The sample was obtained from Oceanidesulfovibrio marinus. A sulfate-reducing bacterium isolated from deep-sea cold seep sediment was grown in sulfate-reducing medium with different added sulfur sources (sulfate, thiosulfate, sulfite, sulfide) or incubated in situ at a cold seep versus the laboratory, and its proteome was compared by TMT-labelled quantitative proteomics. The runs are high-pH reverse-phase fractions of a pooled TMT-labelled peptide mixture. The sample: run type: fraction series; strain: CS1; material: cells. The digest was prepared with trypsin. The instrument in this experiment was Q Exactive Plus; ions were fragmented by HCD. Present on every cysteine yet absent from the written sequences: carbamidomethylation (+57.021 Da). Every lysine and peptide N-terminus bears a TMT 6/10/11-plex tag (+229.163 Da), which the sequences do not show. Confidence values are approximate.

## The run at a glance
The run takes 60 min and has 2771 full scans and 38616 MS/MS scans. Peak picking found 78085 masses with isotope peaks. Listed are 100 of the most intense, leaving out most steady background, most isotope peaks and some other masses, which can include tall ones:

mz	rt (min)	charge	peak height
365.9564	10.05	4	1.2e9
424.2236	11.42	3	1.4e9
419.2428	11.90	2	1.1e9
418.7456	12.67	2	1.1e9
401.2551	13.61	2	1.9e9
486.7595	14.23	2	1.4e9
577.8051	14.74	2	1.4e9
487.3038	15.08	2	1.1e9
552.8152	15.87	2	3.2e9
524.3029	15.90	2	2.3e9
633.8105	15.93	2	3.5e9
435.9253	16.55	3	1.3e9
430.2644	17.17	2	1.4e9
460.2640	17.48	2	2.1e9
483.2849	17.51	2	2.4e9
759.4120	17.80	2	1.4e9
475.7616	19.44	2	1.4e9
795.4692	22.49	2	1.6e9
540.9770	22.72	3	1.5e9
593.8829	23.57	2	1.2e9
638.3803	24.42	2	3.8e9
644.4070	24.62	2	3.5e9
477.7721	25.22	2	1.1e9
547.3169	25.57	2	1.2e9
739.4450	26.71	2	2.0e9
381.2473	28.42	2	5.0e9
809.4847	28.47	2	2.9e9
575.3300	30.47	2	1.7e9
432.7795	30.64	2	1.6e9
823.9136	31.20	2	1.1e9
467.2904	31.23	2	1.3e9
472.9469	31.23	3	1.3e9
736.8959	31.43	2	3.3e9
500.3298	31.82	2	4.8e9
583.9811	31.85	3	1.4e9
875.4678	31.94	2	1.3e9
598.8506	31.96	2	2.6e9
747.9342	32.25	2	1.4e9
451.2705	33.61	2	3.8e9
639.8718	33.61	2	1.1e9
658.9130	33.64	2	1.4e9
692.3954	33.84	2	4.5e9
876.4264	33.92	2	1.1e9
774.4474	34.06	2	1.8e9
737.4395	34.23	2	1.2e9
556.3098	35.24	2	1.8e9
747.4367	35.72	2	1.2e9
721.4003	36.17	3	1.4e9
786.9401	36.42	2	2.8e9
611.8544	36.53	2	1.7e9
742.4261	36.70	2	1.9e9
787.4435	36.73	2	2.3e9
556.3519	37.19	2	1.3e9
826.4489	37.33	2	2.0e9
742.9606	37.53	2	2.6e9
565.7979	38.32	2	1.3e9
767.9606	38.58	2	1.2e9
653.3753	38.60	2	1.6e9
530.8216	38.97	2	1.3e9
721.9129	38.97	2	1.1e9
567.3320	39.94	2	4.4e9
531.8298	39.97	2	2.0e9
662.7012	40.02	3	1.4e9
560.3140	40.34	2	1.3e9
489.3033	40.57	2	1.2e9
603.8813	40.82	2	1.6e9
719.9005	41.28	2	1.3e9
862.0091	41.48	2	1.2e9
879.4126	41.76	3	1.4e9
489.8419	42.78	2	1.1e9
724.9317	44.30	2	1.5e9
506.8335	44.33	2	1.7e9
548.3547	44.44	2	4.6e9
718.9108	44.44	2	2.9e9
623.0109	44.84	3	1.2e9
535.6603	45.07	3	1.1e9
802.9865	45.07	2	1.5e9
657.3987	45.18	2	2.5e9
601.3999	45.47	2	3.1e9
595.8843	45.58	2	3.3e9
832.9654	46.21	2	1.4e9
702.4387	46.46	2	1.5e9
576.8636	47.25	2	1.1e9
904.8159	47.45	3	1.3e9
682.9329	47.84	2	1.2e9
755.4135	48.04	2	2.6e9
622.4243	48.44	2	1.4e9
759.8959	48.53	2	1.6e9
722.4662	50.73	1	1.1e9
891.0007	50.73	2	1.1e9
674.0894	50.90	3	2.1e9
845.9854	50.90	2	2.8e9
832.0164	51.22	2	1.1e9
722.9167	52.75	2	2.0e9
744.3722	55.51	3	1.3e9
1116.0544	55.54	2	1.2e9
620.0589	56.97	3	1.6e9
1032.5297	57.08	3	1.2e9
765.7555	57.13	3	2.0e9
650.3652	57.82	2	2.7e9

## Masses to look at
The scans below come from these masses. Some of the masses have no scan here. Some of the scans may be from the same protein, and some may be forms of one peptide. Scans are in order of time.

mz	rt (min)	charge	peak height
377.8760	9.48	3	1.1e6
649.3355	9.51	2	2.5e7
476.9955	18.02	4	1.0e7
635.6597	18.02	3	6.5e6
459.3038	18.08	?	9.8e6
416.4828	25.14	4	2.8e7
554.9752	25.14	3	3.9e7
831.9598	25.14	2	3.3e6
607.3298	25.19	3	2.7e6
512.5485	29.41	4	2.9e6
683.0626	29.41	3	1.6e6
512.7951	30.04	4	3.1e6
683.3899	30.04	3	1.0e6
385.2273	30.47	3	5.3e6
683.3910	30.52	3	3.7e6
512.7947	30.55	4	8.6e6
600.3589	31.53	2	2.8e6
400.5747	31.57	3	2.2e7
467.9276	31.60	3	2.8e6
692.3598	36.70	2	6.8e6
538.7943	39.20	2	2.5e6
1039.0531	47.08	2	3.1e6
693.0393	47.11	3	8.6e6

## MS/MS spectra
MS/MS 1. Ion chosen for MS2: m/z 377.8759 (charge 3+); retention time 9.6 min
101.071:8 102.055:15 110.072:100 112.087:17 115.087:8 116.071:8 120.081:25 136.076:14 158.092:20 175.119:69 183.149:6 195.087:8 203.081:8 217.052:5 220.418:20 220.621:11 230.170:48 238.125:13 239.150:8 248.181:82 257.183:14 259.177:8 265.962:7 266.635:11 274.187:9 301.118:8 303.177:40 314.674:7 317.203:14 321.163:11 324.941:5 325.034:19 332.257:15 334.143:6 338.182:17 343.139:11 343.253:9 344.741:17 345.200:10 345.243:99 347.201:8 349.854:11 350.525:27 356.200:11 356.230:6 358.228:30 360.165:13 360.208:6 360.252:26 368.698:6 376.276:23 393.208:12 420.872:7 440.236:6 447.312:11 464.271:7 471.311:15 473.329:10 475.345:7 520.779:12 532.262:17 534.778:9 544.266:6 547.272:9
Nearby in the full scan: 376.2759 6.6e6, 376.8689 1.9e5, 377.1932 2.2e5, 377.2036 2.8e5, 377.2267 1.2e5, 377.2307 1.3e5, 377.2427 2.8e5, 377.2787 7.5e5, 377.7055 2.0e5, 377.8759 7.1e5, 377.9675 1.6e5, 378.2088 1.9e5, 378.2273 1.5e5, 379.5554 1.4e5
Proposed peptide: QLEGHYR, near certain, 99%
Source protein: Amidohydrolase (DQK91_00445, A0A6P1ZPI1)
Explained peaks:
101.071  imm Q
102.055  imm E
110.072  imm H
112.087  imm R-NH3
136.076  imm Y
158.092  y1-NH3+
175.119  y1+
230.170  tag ion
238.125  y3++
266.635  y4++
338.182  y2+
358.228  b1+
471.311  b2+
532.262  y4+

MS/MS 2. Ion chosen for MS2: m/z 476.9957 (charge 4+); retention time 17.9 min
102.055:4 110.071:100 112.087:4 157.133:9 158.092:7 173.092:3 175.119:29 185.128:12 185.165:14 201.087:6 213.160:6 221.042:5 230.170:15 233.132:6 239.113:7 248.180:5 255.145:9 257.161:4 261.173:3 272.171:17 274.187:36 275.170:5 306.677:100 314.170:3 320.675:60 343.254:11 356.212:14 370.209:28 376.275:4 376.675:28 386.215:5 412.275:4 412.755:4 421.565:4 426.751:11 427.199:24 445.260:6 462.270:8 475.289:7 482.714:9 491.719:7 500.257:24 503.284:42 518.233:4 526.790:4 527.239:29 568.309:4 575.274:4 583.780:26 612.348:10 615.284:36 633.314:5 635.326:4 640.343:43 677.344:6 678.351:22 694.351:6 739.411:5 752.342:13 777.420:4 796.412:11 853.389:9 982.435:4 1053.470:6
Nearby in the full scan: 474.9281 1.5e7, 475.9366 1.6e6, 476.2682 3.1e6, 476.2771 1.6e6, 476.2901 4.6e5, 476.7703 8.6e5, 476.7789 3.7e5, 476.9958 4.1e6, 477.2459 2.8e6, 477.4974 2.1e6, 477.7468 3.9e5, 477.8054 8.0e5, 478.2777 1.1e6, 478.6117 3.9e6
Proposed peptide: LCHVIAETHDNNPR, near certain, 99%
Source protein: Malto-oligosyltrehalose trehalohydrolase (treZ, A0ABX6NFE9)
Explained peaks:
102.055  imm E
110.071  imm H
112.087  imm R-NH3
157.133  int(IA-CO)
158.092  y1-NH3+
173.092  int(AE-CO)
175.119  y1+
185.128  int(IA)
185.165  int(VI-CO)
201.087  int(AE)
213.160  int(VI)
230.170  tag ion
239.113  int(TH)
255.145  y2-NH3+
272.171  y2+
314.170  int(IAE)
320.675  b3++
343.254  b1+
370.209  b4++
376.675  y6++
386.215  y3+
426.751  b5++
427.199  y7++
462.270  b6++
475.289  a2+
482.714  y8-H2O++
491.719  y8++
500.257  y4+
503.284  b2+
518.233  y9-H2O++
526.790  b7++
527.239  y9++
568.309  b8-H2O++
583.780  y10++
612.348  a3+
615.284  y5+
633.314  y11++
640.343  b3+
694.351  b10-H2O++
739.411  b4+
752.342  y6+
853.389  y7+
982.435  y8+
1053.470  y9+

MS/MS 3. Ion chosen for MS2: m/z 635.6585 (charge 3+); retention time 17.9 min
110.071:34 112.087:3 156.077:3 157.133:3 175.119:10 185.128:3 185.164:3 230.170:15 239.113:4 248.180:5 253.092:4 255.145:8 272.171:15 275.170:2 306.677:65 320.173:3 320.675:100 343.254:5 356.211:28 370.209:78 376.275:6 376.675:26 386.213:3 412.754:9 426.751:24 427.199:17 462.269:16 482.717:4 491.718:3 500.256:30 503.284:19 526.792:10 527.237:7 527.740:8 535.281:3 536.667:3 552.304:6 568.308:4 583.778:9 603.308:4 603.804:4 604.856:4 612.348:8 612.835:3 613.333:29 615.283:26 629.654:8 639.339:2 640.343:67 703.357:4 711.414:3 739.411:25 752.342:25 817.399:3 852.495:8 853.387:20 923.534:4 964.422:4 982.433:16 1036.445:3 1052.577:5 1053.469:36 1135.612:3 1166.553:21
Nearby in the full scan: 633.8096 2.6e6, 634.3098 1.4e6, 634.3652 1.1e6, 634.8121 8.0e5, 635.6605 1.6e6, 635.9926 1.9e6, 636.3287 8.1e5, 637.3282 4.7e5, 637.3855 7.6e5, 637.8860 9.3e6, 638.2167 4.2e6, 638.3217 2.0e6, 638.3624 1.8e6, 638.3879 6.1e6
The same neutral mass as scan 2, in a different charge state and at about the same time. Recurring here: scan 2's y6++, y7+, y7++, y8+, y8++, y9+, y9++ and y10++.
Proposed peptide: LCHVIAETHDNNPR, near certain, 99%
Source protein: Malto-oligosyltrehalose trehalohydrolase (treZ, A0ABX6NFE9)
Explained peaks:
110.071  imm H
112.087  imm R-NH3
157.133  int(IA-CO)
175.119  y1+
185.128  int(IA)
230.170  tag ion
239.113  int(TH)
253.092  int(HD)
255.145  y2-NH3+
272.171  y2+
320.675  b3++
343.254  b1+
370.209  b4++
376.675  y6++
386.213  y3+
426.751  b5++
427.199  y7++
462.269  b6++
482.717  y8-H2O++
491.718  y8++
500.256  y4+
503.284  b2+
526.792  b7++
527.237  y9++
527.740  y9++ 13C
568.308  b8-H2O++
583.778  y10++
612.348  a3+
615.283  y5+
629.654  precursor-H2O+++
640.343  b3+
703.357  b10++
711.414  a4+
739.411  b4+
752.342  y6+
817.399  b12++
852.495  b5+
853.387  y7+
923.534  b6+
964.422  y8-H2O+
982.433  y8+
1036.445  y9-NH3+
1052.577  b7+
1053.469  y9+
1135.612  b8-H2O+
1166.553  y10+

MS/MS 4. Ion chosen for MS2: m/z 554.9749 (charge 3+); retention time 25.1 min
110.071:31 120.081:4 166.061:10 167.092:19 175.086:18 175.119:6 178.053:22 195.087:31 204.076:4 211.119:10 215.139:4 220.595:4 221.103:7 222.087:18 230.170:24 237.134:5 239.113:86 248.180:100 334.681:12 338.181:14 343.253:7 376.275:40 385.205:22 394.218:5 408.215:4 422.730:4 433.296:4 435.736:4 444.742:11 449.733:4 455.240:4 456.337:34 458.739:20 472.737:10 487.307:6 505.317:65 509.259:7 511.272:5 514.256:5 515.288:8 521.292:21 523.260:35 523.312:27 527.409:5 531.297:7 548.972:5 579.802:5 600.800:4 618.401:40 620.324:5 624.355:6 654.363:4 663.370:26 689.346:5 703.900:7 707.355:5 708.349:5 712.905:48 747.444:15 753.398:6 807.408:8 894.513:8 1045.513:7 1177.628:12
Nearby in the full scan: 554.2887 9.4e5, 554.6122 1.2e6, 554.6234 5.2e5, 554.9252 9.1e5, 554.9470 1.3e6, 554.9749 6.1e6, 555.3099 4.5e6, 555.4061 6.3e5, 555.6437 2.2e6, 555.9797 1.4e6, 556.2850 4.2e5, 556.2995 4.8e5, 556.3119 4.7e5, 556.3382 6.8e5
Proposed peptide: THVSDFEIEK, near certain, 99%
Source protein: Glutamine synthetase (DQK91_03950, A0A6P1ZJN8)
Explained peaks:
110.071  imm H
120.081  imm F
230.170  tag ion
376.275  y1+
385.205  b5++
449.733  b6-H2O++
458.739  b6++
487.307  y2-H2O+
505.317  y2+
514.256  b7-H2O++
523.260  b7++
548.972  precursor-H2O+++
579.802  b8++
618.401  y3+
747.444  y4+
894.513  y5+
1045.513  b7+
1177.628  y8-H2O+

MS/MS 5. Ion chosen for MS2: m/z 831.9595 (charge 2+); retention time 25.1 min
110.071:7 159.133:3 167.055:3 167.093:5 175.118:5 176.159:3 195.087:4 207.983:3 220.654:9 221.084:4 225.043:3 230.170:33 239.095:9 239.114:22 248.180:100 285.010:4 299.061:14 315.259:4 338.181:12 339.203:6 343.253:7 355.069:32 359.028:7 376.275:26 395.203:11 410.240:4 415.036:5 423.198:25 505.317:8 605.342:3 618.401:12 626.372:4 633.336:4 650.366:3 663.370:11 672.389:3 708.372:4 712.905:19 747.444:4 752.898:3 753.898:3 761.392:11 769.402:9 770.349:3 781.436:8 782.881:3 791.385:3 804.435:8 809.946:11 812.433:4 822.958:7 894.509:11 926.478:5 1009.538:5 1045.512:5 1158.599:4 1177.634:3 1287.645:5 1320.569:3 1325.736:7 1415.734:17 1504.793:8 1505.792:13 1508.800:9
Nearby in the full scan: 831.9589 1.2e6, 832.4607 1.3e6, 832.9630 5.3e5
The same neutral mass as scan 4, at another charge and at about the same time. Recurring here: that scan's b7+, y1+, y2+, y3+, y4+ and y5+.
Proposed peptide: THVSDFEIEK, near certain, 99%
Source protein: Glutamine synthetase (DQK91_03950, A0A6P1ZJN8)
Explained peaks:
110.071  imm H
230.170  tag ion
376.275  y1+
505.317  y2+
618.401  y3+
747.444  y4+
769.402  b5+
822.958  precursor-H2O++
894.509  y5+
1009.538  y6+
1045.512  b7+
1158.599  b8+
1177.634  y8-H2O+
1287.645  b9+

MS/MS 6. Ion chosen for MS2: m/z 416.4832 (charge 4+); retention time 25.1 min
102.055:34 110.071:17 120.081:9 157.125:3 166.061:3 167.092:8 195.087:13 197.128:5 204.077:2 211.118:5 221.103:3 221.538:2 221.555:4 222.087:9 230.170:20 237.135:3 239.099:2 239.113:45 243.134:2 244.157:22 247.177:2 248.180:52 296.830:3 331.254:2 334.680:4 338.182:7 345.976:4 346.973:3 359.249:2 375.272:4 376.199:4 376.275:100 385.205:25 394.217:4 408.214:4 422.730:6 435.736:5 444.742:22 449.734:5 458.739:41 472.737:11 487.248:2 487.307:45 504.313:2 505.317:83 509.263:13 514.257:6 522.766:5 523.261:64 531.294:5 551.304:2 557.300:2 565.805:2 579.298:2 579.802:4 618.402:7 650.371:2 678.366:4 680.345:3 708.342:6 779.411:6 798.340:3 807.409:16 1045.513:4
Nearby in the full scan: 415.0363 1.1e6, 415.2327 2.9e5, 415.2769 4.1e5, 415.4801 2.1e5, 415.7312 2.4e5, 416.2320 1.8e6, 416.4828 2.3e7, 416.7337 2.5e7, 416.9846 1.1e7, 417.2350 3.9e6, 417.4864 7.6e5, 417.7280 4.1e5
Same neutral mass as scan 5, at another charge and at about the same time. Shared peaks include scan 5's b7+, y1+, y2+ and y3+.
Proposed peptide: THVSDFEIEK, near certain, 98%
Source protein: Glutamine synthetase (DQK91_03950, A0A6P1ZJN8)
Explained peaks:
102.055  imm E
110.071  imm H
120.081  imm F
230.170  tag ion
237.135  int(HV)
243.134  int(EI)
244.157  y2-H2O++
359.249  y1-NH3+
376.199  b5-H2O++
376.275  y1+
385.205  b5++
449.734  b6-H2O++
458.739  b6++
487.307  y2-H2O+
505.317  y2+
514.257  b7-H2O++
523.261  b7++
579.802  b8++
618.402  y3+
1045.513  b7+

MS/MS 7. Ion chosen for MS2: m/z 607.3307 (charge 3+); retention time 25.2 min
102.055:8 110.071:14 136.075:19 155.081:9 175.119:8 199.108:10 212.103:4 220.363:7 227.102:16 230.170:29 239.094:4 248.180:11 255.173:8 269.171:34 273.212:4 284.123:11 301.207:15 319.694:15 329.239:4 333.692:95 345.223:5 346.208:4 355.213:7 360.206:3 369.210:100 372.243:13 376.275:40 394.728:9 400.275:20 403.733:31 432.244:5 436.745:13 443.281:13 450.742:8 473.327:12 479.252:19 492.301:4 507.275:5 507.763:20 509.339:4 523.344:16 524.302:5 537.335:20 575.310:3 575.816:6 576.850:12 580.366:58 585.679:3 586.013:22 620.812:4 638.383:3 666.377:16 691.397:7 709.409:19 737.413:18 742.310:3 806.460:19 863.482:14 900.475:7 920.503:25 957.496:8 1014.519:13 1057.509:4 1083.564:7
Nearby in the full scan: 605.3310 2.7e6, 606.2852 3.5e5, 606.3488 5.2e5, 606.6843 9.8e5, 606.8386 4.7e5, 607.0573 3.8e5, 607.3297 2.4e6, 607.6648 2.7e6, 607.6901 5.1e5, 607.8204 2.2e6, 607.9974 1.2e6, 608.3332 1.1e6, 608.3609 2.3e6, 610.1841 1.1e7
Proposed peptide: AVHEAYGGPEGFK, near certain, 99%
Source protein: Malto-oligosyltrehalose trehalohydrolase (treZ, A0ABX6NFE9)
Explained peaks:
102.055  imm E
110.071  imm H
136.075  imm Y
155.081  int(GP)
199.108  int(PE-CO)
212.103  int(GGP)
227.102  int(PE)
230.170  tag ion
269.171  b3++
273.212  a1+
284.123  int(GPE)
301.207  b1+
333.692  b4++
360.206  b5-H2O++
369.210  b5++
376.275  y1+
394.728  y5-H2O++
400.275  b2+
403.733  y5++
432.244  y6++
450.742  b6++
479.252  b7++
507.763  b8++
509.339  a3+
523.344  y2+
537.335  b3+
580.366  y3+
620.812  b10++
638.383  a4+
666.377  b4+
691.397  y4-H2O+
709.409  y4+
737.413  b5+
806.460  y5+
863.482  y6+
900.475  b6+
920.503  y7+
957.496  b7+
1014.519  b8+
1083.564  y8+

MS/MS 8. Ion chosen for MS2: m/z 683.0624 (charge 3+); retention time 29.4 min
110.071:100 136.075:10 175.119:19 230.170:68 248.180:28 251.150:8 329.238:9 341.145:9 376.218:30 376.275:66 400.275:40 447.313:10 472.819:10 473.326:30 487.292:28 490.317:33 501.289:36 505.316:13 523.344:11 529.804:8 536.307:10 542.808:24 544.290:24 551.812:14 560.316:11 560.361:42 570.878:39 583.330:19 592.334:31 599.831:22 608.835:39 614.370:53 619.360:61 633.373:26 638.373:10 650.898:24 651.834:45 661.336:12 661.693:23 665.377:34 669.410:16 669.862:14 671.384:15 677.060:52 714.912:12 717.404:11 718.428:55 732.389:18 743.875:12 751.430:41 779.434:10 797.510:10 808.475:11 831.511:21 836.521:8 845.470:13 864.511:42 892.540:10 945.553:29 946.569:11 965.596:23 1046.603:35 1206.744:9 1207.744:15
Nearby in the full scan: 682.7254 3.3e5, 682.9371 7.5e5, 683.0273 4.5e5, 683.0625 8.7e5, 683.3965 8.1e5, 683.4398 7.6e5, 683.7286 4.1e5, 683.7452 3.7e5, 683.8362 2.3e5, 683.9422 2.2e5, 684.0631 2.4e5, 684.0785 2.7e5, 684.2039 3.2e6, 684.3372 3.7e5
Proposed peptide: VLGDHLHTNLVENK, near certain, 99%
Source protein: Glutamine synthetase (DQK91_03950, A0A6P1ZJN8)
Explained peaks:
110.071  imm H
230.170  tag ion
251.150  int(HL)
329.238  b1+
376.218  b5++
376.275  y1+
490.317  y2+
501.289  b7++
542.808  b8-H2O++
551.812  b8++
583.330  y8-H2O++
592.334  y8++
599.831  b9-H2O++
608.835  b9++
614.370  b4+
619.360  y3+
665.377  b10++
677.060  precursor-H2O+++
714.912  b11++
717.404  y10++
718.428  y4+
751.430  b5+
779.434  b12++
831.511  y5+
836.521  a6+
864.511  b6+
945.553  y6+
1046.603  y7+

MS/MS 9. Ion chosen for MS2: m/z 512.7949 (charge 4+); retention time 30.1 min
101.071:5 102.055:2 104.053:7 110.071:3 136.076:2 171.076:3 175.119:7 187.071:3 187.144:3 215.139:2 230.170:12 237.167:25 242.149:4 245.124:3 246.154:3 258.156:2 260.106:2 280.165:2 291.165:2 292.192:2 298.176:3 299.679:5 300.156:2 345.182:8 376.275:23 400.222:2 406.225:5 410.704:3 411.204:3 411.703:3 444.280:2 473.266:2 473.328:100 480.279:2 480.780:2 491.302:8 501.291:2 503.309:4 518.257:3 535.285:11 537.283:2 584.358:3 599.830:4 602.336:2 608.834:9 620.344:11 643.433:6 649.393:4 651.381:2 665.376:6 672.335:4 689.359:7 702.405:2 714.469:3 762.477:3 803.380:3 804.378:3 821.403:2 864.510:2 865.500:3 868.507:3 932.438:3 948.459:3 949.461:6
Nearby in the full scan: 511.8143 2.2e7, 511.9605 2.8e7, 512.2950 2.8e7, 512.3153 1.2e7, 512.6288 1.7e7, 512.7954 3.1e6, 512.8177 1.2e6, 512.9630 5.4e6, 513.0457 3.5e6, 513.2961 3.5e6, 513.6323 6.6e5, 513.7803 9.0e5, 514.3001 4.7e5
Against scan 8, this peptide measures about 0.99 Da heavier. The peaks in common include that scan's b6+, b7++, b9++, b10++ and y1+. Shifted by that mass: that scan's y2+ to 491.302, y3+ to 620.344.
Proposed peptide: VLGDHLHTNLVEN(deam)K, near certain, 99%
Source protein: Glutamine synthetase (DQK91_03950, A0A6P1ZJN8)
Explained peaks:
102.055  imm E
110.071  imm H
230.170  tag ion
246.154  y2++
376.275  y1+
406.225  b9+++
491.302  y2+
501.291  b7++
599.830  b9-H2O++
602.336  y3-H2O+
608.834  b9++
620.344  y3+
665.376  b10++
864.510  b6+

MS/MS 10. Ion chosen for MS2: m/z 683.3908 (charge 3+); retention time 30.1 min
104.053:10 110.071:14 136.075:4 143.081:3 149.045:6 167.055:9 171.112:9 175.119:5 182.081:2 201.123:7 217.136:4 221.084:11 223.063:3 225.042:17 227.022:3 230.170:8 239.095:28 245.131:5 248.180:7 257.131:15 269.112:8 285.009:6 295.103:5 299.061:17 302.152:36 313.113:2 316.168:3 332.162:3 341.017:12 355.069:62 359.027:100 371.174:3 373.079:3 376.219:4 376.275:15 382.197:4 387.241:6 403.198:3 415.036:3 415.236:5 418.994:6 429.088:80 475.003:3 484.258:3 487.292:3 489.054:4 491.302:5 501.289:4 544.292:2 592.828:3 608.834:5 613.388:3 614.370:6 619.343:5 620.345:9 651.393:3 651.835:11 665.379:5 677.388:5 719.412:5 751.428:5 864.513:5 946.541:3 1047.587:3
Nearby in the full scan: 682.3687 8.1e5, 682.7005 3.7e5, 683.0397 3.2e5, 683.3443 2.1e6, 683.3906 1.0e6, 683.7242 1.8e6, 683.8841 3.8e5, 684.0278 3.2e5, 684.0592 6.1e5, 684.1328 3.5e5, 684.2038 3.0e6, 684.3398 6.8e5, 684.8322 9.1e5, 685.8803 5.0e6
The same neutral mass as scan 9, in a different charge state and at about the same time. Recurring here: scan 9's b6+, b7++, b9++, b10++, y1+, y2+ and y3+.
Proposed peptide: VLGDHLHTNLVEN(deam)K, very likely, 90%
Source protein: Glutamine synthetase (DQK91_03950, A0A6P1ZJN8)
Explained peaks:
110.071  imm H
230.170  tag ion
376.219  b5++
376.275  y1+
491.302  y2+
501.289  b7++
592.828  y8++
608.834  b9++
614.370  b4+
620.345  y3+
665.379  b10++
677.388  precursor-H2O+++
719.412  y4+
751.428  b5+
864.513  b6+
946.541  y6+
1047.587  y7+

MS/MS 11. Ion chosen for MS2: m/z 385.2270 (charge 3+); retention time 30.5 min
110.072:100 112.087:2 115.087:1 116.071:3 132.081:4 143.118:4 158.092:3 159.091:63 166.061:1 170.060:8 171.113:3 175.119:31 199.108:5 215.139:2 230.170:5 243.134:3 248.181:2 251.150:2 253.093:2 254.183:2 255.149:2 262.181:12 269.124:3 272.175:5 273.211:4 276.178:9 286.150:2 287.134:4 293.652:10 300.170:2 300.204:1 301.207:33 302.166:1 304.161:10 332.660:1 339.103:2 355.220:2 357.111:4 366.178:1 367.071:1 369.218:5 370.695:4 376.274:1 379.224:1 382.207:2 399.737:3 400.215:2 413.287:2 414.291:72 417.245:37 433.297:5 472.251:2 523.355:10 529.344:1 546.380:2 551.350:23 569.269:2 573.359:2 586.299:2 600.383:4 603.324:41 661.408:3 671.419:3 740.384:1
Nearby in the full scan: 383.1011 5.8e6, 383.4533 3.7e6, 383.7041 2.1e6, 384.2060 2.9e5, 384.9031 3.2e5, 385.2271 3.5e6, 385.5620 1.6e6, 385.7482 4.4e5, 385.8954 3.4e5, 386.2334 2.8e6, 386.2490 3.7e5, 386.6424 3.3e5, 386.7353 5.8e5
Proposed peptide: ALHWLER, near certain, 99%
Source protein: Malto-oligosyltrehalose trehalohydrolase (treZ, A0ABX6NFE9)
Explained peaks:
110.072  imm H
112.087  imm R-NH3
158.092  y1-NH3+
159.091  imm W
175.119  y1+
215.139  int(LE-CO)
230.170  tag ion
243.134  int(LE)
251.150  int(LH)
272.175  int(WL-CO)
273.211  a1+
276.178  b3++
286.150  y2-H2O+
287.134  y2-NH3+
293.652  y4-NH3++
300.170  int(WL)
301.207  b1+
302.166  y4++
304.161  y2+
369.218  b4++
370.695  y5++
379.224  precursor-H2O+++
400.215  y3-NH3+
414.291  b2+
417.245  y3+
523.355  a3+
551.350  b3+
586.299  y4-NH3+
603.324  y4+
740.384  y5+

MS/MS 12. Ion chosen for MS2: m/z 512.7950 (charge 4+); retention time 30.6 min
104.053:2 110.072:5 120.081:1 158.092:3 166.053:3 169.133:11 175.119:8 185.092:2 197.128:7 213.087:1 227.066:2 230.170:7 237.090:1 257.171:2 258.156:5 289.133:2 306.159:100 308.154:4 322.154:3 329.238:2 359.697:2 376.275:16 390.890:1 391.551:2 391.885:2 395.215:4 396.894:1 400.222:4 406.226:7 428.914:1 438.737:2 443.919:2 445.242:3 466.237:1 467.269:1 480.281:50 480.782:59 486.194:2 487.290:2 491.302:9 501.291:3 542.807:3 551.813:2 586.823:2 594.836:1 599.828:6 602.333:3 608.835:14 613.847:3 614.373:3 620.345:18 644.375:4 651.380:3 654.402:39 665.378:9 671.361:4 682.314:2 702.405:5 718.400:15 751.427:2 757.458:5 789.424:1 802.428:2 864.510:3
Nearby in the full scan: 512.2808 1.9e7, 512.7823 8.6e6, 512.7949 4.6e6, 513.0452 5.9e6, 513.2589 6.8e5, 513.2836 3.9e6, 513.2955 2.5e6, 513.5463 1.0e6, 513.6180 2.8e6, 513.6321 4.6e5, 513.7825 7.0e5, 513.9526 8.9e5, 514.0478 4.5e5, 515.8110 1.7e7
Same neutral mass as scan 10, in a different charge state. The peaks in common include scan 10's b5+, b6+, b7++, b9++, b10++, y1+, y2+ and y3+.
Proposed peptide: VLGDHLHTNLVEN(deam)K, near certain, 99%
Source protein: Glutamine synthetase (DQK91_03950, A0A6P1ZJN8)
Explained peaks:
110.072  imm H
230.170  tag ion
329.238  b1+
376.275  y1+
406.226  b9+++
443.919  b10+++
466.237  int(LHTN)
491.302  y2+
501.291  b7++
542.807  b8-H2O++
551.813  b8++
599.828  b9-H2O++
602.333  y3-H2O+
608.835  b9++
614.373  b4+
620.345  y3+
665.378  b10++
751.427  b5+
864.510  b6+

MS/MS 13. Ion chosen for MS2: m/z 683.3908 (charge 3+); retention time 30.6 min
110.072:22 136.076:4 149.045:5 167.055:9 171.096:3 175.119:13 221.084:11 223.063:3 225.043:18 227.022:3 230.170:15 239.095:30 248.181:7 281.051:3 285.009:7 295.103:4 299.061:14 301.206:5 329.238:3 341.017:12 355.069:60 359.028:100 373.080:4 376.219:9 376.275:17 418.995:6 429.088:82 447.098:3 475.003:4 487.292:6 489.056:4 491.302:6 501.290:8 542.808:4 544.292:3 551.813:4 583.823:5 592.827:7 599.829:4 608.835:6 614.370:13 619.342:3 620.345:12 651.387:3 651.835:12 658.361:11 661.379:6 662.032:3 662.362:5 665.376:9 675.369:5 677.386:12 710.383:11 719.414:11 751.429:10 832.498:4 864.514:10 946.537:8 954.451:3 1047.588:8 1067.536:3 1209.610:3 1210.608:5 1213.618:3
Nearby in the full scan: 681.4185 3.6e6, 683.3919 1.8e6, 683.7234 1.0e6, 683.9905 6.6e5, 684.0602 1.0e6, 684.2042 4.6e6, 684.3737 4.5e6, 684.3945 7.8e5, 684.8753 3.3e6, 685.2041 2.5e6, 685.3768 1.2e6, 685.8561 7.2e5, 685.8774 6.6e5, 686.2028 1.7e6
The same precursor as scan 10. Recurring here: that scan's b10++, y1+, y2+, y3+, y4+, y6+, y7+ and y8++.
Proposed peptide: VLGDHLHTNLVEN(deam)K, near certain, 99%
Source protein: Glutamine synthetase (DQK91_03950, A0A6P1ZJN8)
Explained peaks:
110.072  imm H
230.170  tag ion
329.238  b1+
376.219  b5++
376.275  y1+
491.302  y2+
501.290  b7++
542.808  b8-H2O++
551.813  b8++
583.823  y8-H2O++
592.827  y8++
599.829  b9-H2O++
608.835  b9++
614.370  b4+
620.345  y3+
665.376  b10++
677.386  precursor-H2O+++
719.414  y4+
751.429  b5+
832.498  y5+
864.514  b6+
946.537  y6+
1047.588  y7+

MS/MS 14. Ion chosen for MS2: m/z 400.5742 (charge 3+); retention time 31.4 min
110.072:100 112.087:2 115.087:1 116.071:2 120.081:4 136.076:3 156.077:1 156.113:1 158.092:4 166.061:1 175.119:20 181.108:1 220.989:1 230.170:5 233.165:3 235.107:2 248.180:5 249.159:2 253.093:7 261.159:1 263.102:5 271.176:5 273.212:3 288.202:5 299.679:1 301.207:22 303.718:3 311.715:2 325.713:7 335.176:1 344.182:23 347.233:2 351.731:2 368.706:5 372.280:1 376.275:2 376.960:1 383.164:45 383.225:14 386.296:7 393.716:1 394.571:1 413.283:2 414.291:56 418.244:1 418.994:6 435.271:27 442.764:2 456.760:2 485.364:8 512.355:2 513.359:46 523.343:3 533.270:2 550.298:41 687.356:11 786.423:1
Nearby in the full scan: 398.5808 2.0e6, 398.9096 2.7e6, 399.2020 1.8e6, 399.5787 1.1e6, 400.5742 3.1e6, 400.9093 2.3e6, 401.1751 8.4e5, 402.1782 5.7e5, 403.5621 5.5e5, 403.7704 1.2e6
Proposed peptide: ALVHDFIR, near certain, 99%
Source protein: TetR/AcrR family transcriptional regulator (DQK91_06220, A0A6P1ZM42)
Explained peaks:
110.072  imm H
112.087  imm R-NH3
120.081  imm F
158.092  y1-NH3+
175.119  y1+
230.170  tag ion
233.165  int(FI-CO)
235.107  int(DF-CO)
253.093  int(HD)
261.159  int(FI)
263.102  int(DF)
271.176  y2-NH3+
273.212  a1+
288.202  y2+
301.207  b1+
325.713  b4++
335.176  y5-H2O++
344.182  y5++
383.225  b5++
386.296  a2+
393.716  y6++
394.571  precursor-H2O+++
414.291  b2+
418.244  y3-NH3+
435.271  y3+
456.760  b6++
485.364  a3+
513.359  b3+
533.270  y4-NH3+
550.298  y4+
687.356  y5+
786.423  y6+

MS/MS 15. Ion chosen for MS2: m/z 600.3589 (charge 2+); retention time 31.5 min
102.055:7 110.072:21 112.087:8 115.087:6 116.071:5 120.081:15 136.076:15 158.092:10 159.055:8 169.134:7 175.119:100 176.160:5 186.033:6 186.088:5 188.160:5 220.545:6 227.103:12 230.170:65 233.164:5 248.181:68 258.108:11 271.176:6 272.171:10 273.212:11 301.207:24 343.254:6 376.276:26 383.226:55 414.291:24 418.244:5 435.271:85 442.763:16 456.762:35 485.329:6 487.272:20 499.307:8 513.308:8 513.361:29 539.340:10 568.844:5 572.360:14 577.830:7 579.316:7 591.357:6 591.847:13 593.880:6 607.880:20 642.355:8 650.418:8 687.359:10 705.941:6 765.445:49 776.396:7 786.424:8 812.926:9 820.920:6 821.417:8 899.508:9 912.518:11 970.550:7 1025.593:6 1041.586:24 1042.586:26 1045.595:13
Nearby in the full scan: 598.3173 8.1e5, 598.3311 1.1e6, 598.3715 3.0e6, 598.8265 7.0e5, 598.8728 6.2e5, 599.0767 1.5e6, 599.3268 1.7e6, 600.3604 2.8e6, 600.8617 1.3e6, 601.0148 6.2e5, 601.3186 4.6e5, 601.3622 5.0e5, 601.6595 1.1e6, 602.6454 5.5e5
Same neutral mass as scan 14, in a different charge state and at about the same time. Shared peaks include that scan's b2+, b3+, b5++, b6++, y1+, y3+, y5+ and y6+.
Proposed peptide: ALVHDFIR, near certain, 99%
Source protein: TetR/AcrR family transcriptional regulator (DQK91_06220, A0A6P1ZM42)
Explained peaks:
110.072  imm H
112.087  imm R-NH3
120.081  imm F
158.092  y1-NH3+
175.119  y1+
230.170  tag ion
271.176  y2-NH3+
273.212  a1+
301.207  b1+
383.226  b5++
414.291  b2+
418.244  y3-NH3+
435.271  y3+
456.762  b6++
513.361  b3+
591.357  precursor-H2O++
591.847  precursor-NH3++
650.418  b4+
687.359  y5+
765.445  b5+
786.424  y6+
899.508  y7+
912.518  b6+
1025.593  b7+

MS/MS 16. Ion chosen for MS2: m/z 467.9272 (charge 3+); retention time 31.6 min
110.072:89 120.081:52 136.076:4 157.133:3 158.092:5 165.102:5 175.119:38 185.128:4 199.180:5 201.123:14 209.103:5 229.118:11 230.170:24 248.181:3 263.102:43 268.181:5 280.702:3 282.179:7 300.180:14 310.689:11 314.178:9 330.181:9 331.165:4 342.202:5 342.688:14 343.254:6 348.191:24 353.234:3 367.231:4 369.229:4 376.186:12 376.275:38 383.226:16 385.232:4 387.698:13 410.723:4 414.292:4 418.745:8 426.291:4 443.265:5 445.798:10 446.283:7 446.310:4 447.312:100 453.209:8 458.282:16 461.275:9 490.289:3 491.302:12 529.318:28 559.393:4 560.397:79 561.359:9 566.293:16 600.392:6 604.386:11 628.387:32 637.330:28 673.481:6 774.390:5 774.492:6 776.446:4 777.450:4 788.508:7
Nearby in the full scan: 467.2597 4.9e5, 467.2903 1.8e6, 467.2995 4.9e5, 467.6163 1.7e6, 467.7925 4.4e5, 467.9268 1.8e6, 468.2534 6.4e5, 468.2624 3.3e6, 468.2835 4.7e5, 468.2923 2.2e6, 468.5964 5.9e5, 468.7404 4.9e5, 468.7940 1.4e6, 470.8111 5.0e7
Proposed peptide: LDAVHAIYDR, near certain, 99%
Source protein: Malto-oligosyltrehalose trehalohydrolase (treZ, A0ABX6NFE9)
Explained peaks:
110.072  imm H
136.076  imm Y
158.092  y1-NH3+
175.119  y1+
230.170  tag ion
343.254  b1+
348.191  int(AIY)
383.226  b5++
387.698  y6++
418.745  b6++
453.209  y3+
458.282  b2+
529.318  b3+
566.293  y4+
600.392  a4+
628.387  b4+
637.330  y5+
774.390  y6+

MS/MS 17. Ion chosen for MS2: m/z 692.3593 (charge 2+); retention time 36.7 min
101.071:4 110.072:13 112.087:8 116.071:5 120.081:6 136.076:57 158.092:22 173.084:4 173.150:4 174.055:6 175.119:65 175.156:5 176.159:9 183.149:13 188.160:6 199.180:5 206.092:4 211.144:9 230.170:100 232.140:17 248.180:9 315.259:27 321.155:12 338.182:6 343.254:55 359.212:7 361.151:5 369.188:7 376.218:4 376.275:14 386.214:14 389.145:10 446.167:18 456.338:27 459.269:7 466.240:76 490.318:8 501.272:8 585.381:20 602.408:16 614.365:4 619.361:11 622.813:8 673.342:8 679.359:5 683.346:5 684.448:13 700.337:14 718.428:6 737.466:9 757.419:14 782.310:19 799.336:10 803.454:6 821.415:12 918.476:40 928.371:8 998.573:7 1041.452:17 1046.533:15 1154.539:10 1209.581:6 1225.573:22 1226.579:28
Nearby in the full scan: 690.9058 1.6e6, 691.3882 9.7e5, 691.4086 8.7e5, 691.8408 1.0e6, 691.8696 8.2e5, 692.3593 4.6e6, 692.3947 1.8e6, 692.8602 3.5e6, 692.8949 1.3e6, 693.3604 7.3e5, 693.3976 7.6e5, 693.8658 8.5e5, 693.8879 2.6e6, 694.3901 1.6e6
Proposed peptide: LIEW(diox)DQYR, very likely, 90%
Source protein: Glutamine synthetase (DQK91_03950, A0A6P1ZJN8)
Explained peaks:
101.071  imm Q
112.087  imm R-NH3
136.076  imm Y
158.092  y1-NH3+
175.119  y1+
230.170  tag ion
315.259  a1+
321.155  y2-NH3+
338.182  y2+
343.254  b1+
456.338  b2+
466.240  y3+
585.381  b3+
782.310  y5-NH3+
799.336  y5+
803.454  b4+
918.476  b5+
928.371  y6+
1046.533  b6+

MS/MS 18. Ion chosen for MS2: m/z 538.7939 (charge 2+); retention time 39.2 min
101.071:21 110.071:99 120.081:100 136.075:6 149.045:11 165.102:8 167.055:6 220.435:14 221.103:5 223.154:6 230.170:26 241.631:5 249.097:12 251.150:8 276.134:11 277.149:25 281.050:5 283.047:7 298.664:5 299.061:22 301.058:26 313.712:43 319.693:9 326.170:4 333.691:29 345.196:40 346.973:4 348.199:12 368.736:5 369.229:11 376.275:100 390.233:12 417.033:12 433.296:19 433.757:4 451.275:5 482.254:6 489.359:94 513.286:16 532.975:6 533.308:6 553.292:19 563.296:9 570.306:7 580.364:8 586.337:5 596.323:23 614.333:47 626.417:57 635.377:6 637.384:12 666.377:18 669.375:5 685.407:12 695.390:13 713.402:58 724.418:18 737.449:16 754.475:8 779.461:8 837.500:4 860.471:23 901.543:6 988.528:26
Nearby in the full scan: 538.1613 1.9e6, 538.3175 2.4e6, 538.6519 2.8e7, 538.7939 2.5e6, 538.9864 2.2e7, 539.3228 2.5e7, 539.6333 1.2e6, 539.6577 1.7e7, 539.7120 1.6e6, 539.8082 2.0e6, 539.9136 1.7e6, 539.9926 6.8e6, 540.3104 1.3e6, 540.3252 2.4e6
Proposed peptide: no reliable match

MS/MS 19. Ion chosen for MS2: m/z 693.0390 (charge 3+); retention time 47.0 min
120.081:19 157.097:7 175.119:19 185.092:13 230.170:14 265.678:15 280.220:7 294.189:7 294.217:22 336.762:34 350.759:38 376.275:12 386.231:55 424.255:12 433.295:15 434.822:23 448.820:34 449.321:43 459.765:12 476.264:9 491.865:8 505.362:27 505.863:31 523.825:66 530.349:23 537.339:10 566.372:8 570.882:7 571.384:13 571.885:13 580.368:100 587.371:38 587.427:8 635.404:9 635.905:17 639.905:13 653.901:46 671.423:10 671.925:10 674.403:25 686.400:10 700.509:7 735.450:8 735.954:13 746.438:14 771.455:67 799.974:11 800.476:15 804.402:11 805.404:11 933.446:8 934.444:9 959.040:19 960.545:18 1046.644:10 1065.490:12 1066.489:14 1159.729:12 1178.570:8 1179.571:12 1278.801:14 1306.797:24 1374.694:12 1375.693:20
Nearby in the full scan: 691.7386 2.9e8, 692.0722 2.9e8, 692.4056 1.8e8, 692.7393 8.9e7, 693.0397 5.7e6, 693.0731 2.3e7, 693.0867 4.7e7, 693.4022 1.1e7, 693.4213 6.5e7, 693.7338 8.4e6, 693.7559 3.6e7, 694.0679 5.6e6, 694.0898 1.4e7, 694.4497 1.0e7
Proposed peptide: GWEDAVQQAVTEASK, toss-up, 60%; or EHLANMDHLRDGIGLR with an M+1 precursor, long shot, 15%
Source protein: Dodecin domain-containing protein (E8L03_14895, A0ABX6NHM5), if the peptide is right
Explained peaks (best match):
230.170  tag ion
376.275  y1+
746.438  y5-H2O+

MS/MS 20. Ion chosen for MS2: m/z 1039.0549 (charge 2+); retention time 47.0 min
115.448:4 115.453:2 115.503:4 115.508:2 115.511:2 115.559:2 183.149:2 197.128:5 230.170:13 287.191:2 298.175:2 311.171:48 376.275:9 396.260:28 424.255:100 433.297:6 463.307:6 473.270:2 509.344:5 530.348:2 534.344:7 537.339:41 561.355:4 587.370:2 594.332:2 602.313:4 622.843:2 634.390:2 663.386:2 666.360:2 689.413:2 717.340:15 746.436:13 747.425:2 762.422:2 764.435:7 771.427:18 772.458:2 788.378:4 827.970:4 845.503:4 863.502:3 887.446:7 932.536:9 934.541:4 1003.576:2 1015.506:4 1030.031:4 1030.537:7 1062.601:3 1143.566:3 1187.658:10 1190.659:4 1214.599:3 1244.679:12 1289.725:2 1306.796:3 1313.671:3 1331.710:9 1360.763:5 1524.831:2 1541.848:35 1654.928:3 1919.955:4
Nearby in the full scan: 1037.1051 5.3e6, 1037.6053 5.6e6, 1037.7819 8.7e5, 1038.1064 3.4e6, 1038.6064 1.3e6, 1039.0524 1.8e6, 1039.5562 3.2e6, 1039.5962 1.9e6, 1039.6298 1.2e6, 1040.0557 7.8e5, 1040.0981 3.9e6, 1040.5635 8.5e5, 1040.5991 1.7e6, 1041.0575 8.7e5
Proposed peptide: GWEDAVQQAVTEASK, near certain, 99%
Source protein: Dodecin domain-containing protein (E8L03_14895, A0ABX6NHM5)
Explained peaks:
230.170  tag ion
287.191  b1+
376.275  y1+
463.307  y2+
473.270  b2+
534.344  y3+
602.313  b3+
663.386  y4+
717.340  b4+
764.435  y5+
788.378  b5+
863.502  y6+
887.446  b6+
934.541  y7+
1015.506  b7+
1030.537  precursor-NH3++
1062.601  y8+
1143.566  b8+
1190.659  y9+
1214.599  b9+
1289.725  y10+
1313.671  b10+
1360.763  y11+

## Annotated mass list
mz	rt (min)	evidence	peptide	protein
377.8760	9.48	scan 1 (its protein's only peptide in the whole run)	QLEGHYR	Amidohydrolase (A0A6P1ZPI1) (rests on one peptide)
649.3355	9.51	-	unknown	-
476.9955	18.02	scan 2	LCHVIAETHDNNPR	treZ
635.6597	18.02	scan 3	LCHVIAETHDNNPR	treZ
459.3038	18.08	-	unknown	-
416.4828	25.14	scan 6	THVSDFEIEK	Glutamine synthetase (A0A6P1ZJN8)
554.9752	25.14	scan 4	THVSDFEIEK	Glutamine synthetase (A0A6P1ZJN8)
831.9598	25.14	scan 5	THVSDFEIEK	Glutamine synthetase (A0A6P1ZJN8)
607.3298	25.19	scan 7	AVHEAYGGPEGFK	treZ
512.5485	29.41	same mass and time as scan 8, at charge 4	VLGDHLHTNLVENK	Glutamine synthetase (A0A6P1ZJN8)
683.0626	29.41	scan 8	VLGDHLHTNLVENK	Glutamine synthetase (A0A6P1ZJN8)
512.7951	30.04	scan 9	VLGDHLHTNLVEN(deam)K	Glutamine synthetase (A0A6P1ZJN8)
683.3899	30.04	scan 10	VLGDHLHTNLVEN(deam)K	Glutamine synthetase (A0A6P1ZJN8)
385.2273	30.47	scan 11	ALHWLER	treZ
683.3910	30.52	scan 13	VLGDHLHTNLVEN(deam)K	Glutamine synthetase (A0A6P1ZJN8)
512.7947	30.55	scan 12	VLGDHLHTNLVEN(deam)K	Glutamine synthetase (A0A6P1ZJN8)
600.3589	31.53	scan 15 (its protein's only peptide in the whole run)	ALVHDFIR	TetR/AcrR family transcriptional regulator (A0A6P1ZM42) (rests on one peptide)
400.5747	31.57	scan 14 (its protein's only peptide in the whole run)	ALVHDFIR	TetR/AcrR family transcriptional regulator (A0A6P1ZM42) (rests on one peptide)
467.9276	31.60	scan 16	LDAVHAIYDR	treZ
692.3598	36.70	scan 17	LIEW(diox)DQYR	Glutamine synthetase (A0A6P1ZJN8)
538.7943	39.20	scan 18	unknown	-
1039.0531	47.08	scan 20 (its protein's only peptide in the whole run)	GWEDAVQQAVTEASK	Dodecin domain-containing protein (A0ABX6NHM5) (rests on one peptide)
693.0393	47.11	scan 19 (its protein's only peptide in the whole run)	GWEDAVQQAVTEASK (uncertain)	Dodecin domain-containing protein (A0ABX6NHM5), if the peptide is right (rests on one peptide)

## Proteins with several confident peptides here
- Scans 2, 3, 7, 11 and 16: 4 peptides of Malto-oligosyltrehalose trehalohydrolase (treZ, A0ABX6NFE9). These scans cover residues 183-195, 261-267, 275-284 and 307-320 of its 627 residues.
- Scans 4, 5, 6, 8, 9, 10, 12, 13 and 17: 3 peptides of Glutamine synthetase (DQK91_03950, A0A6P1ZJN8). These scans cover residues 412-443 of its 448 residues.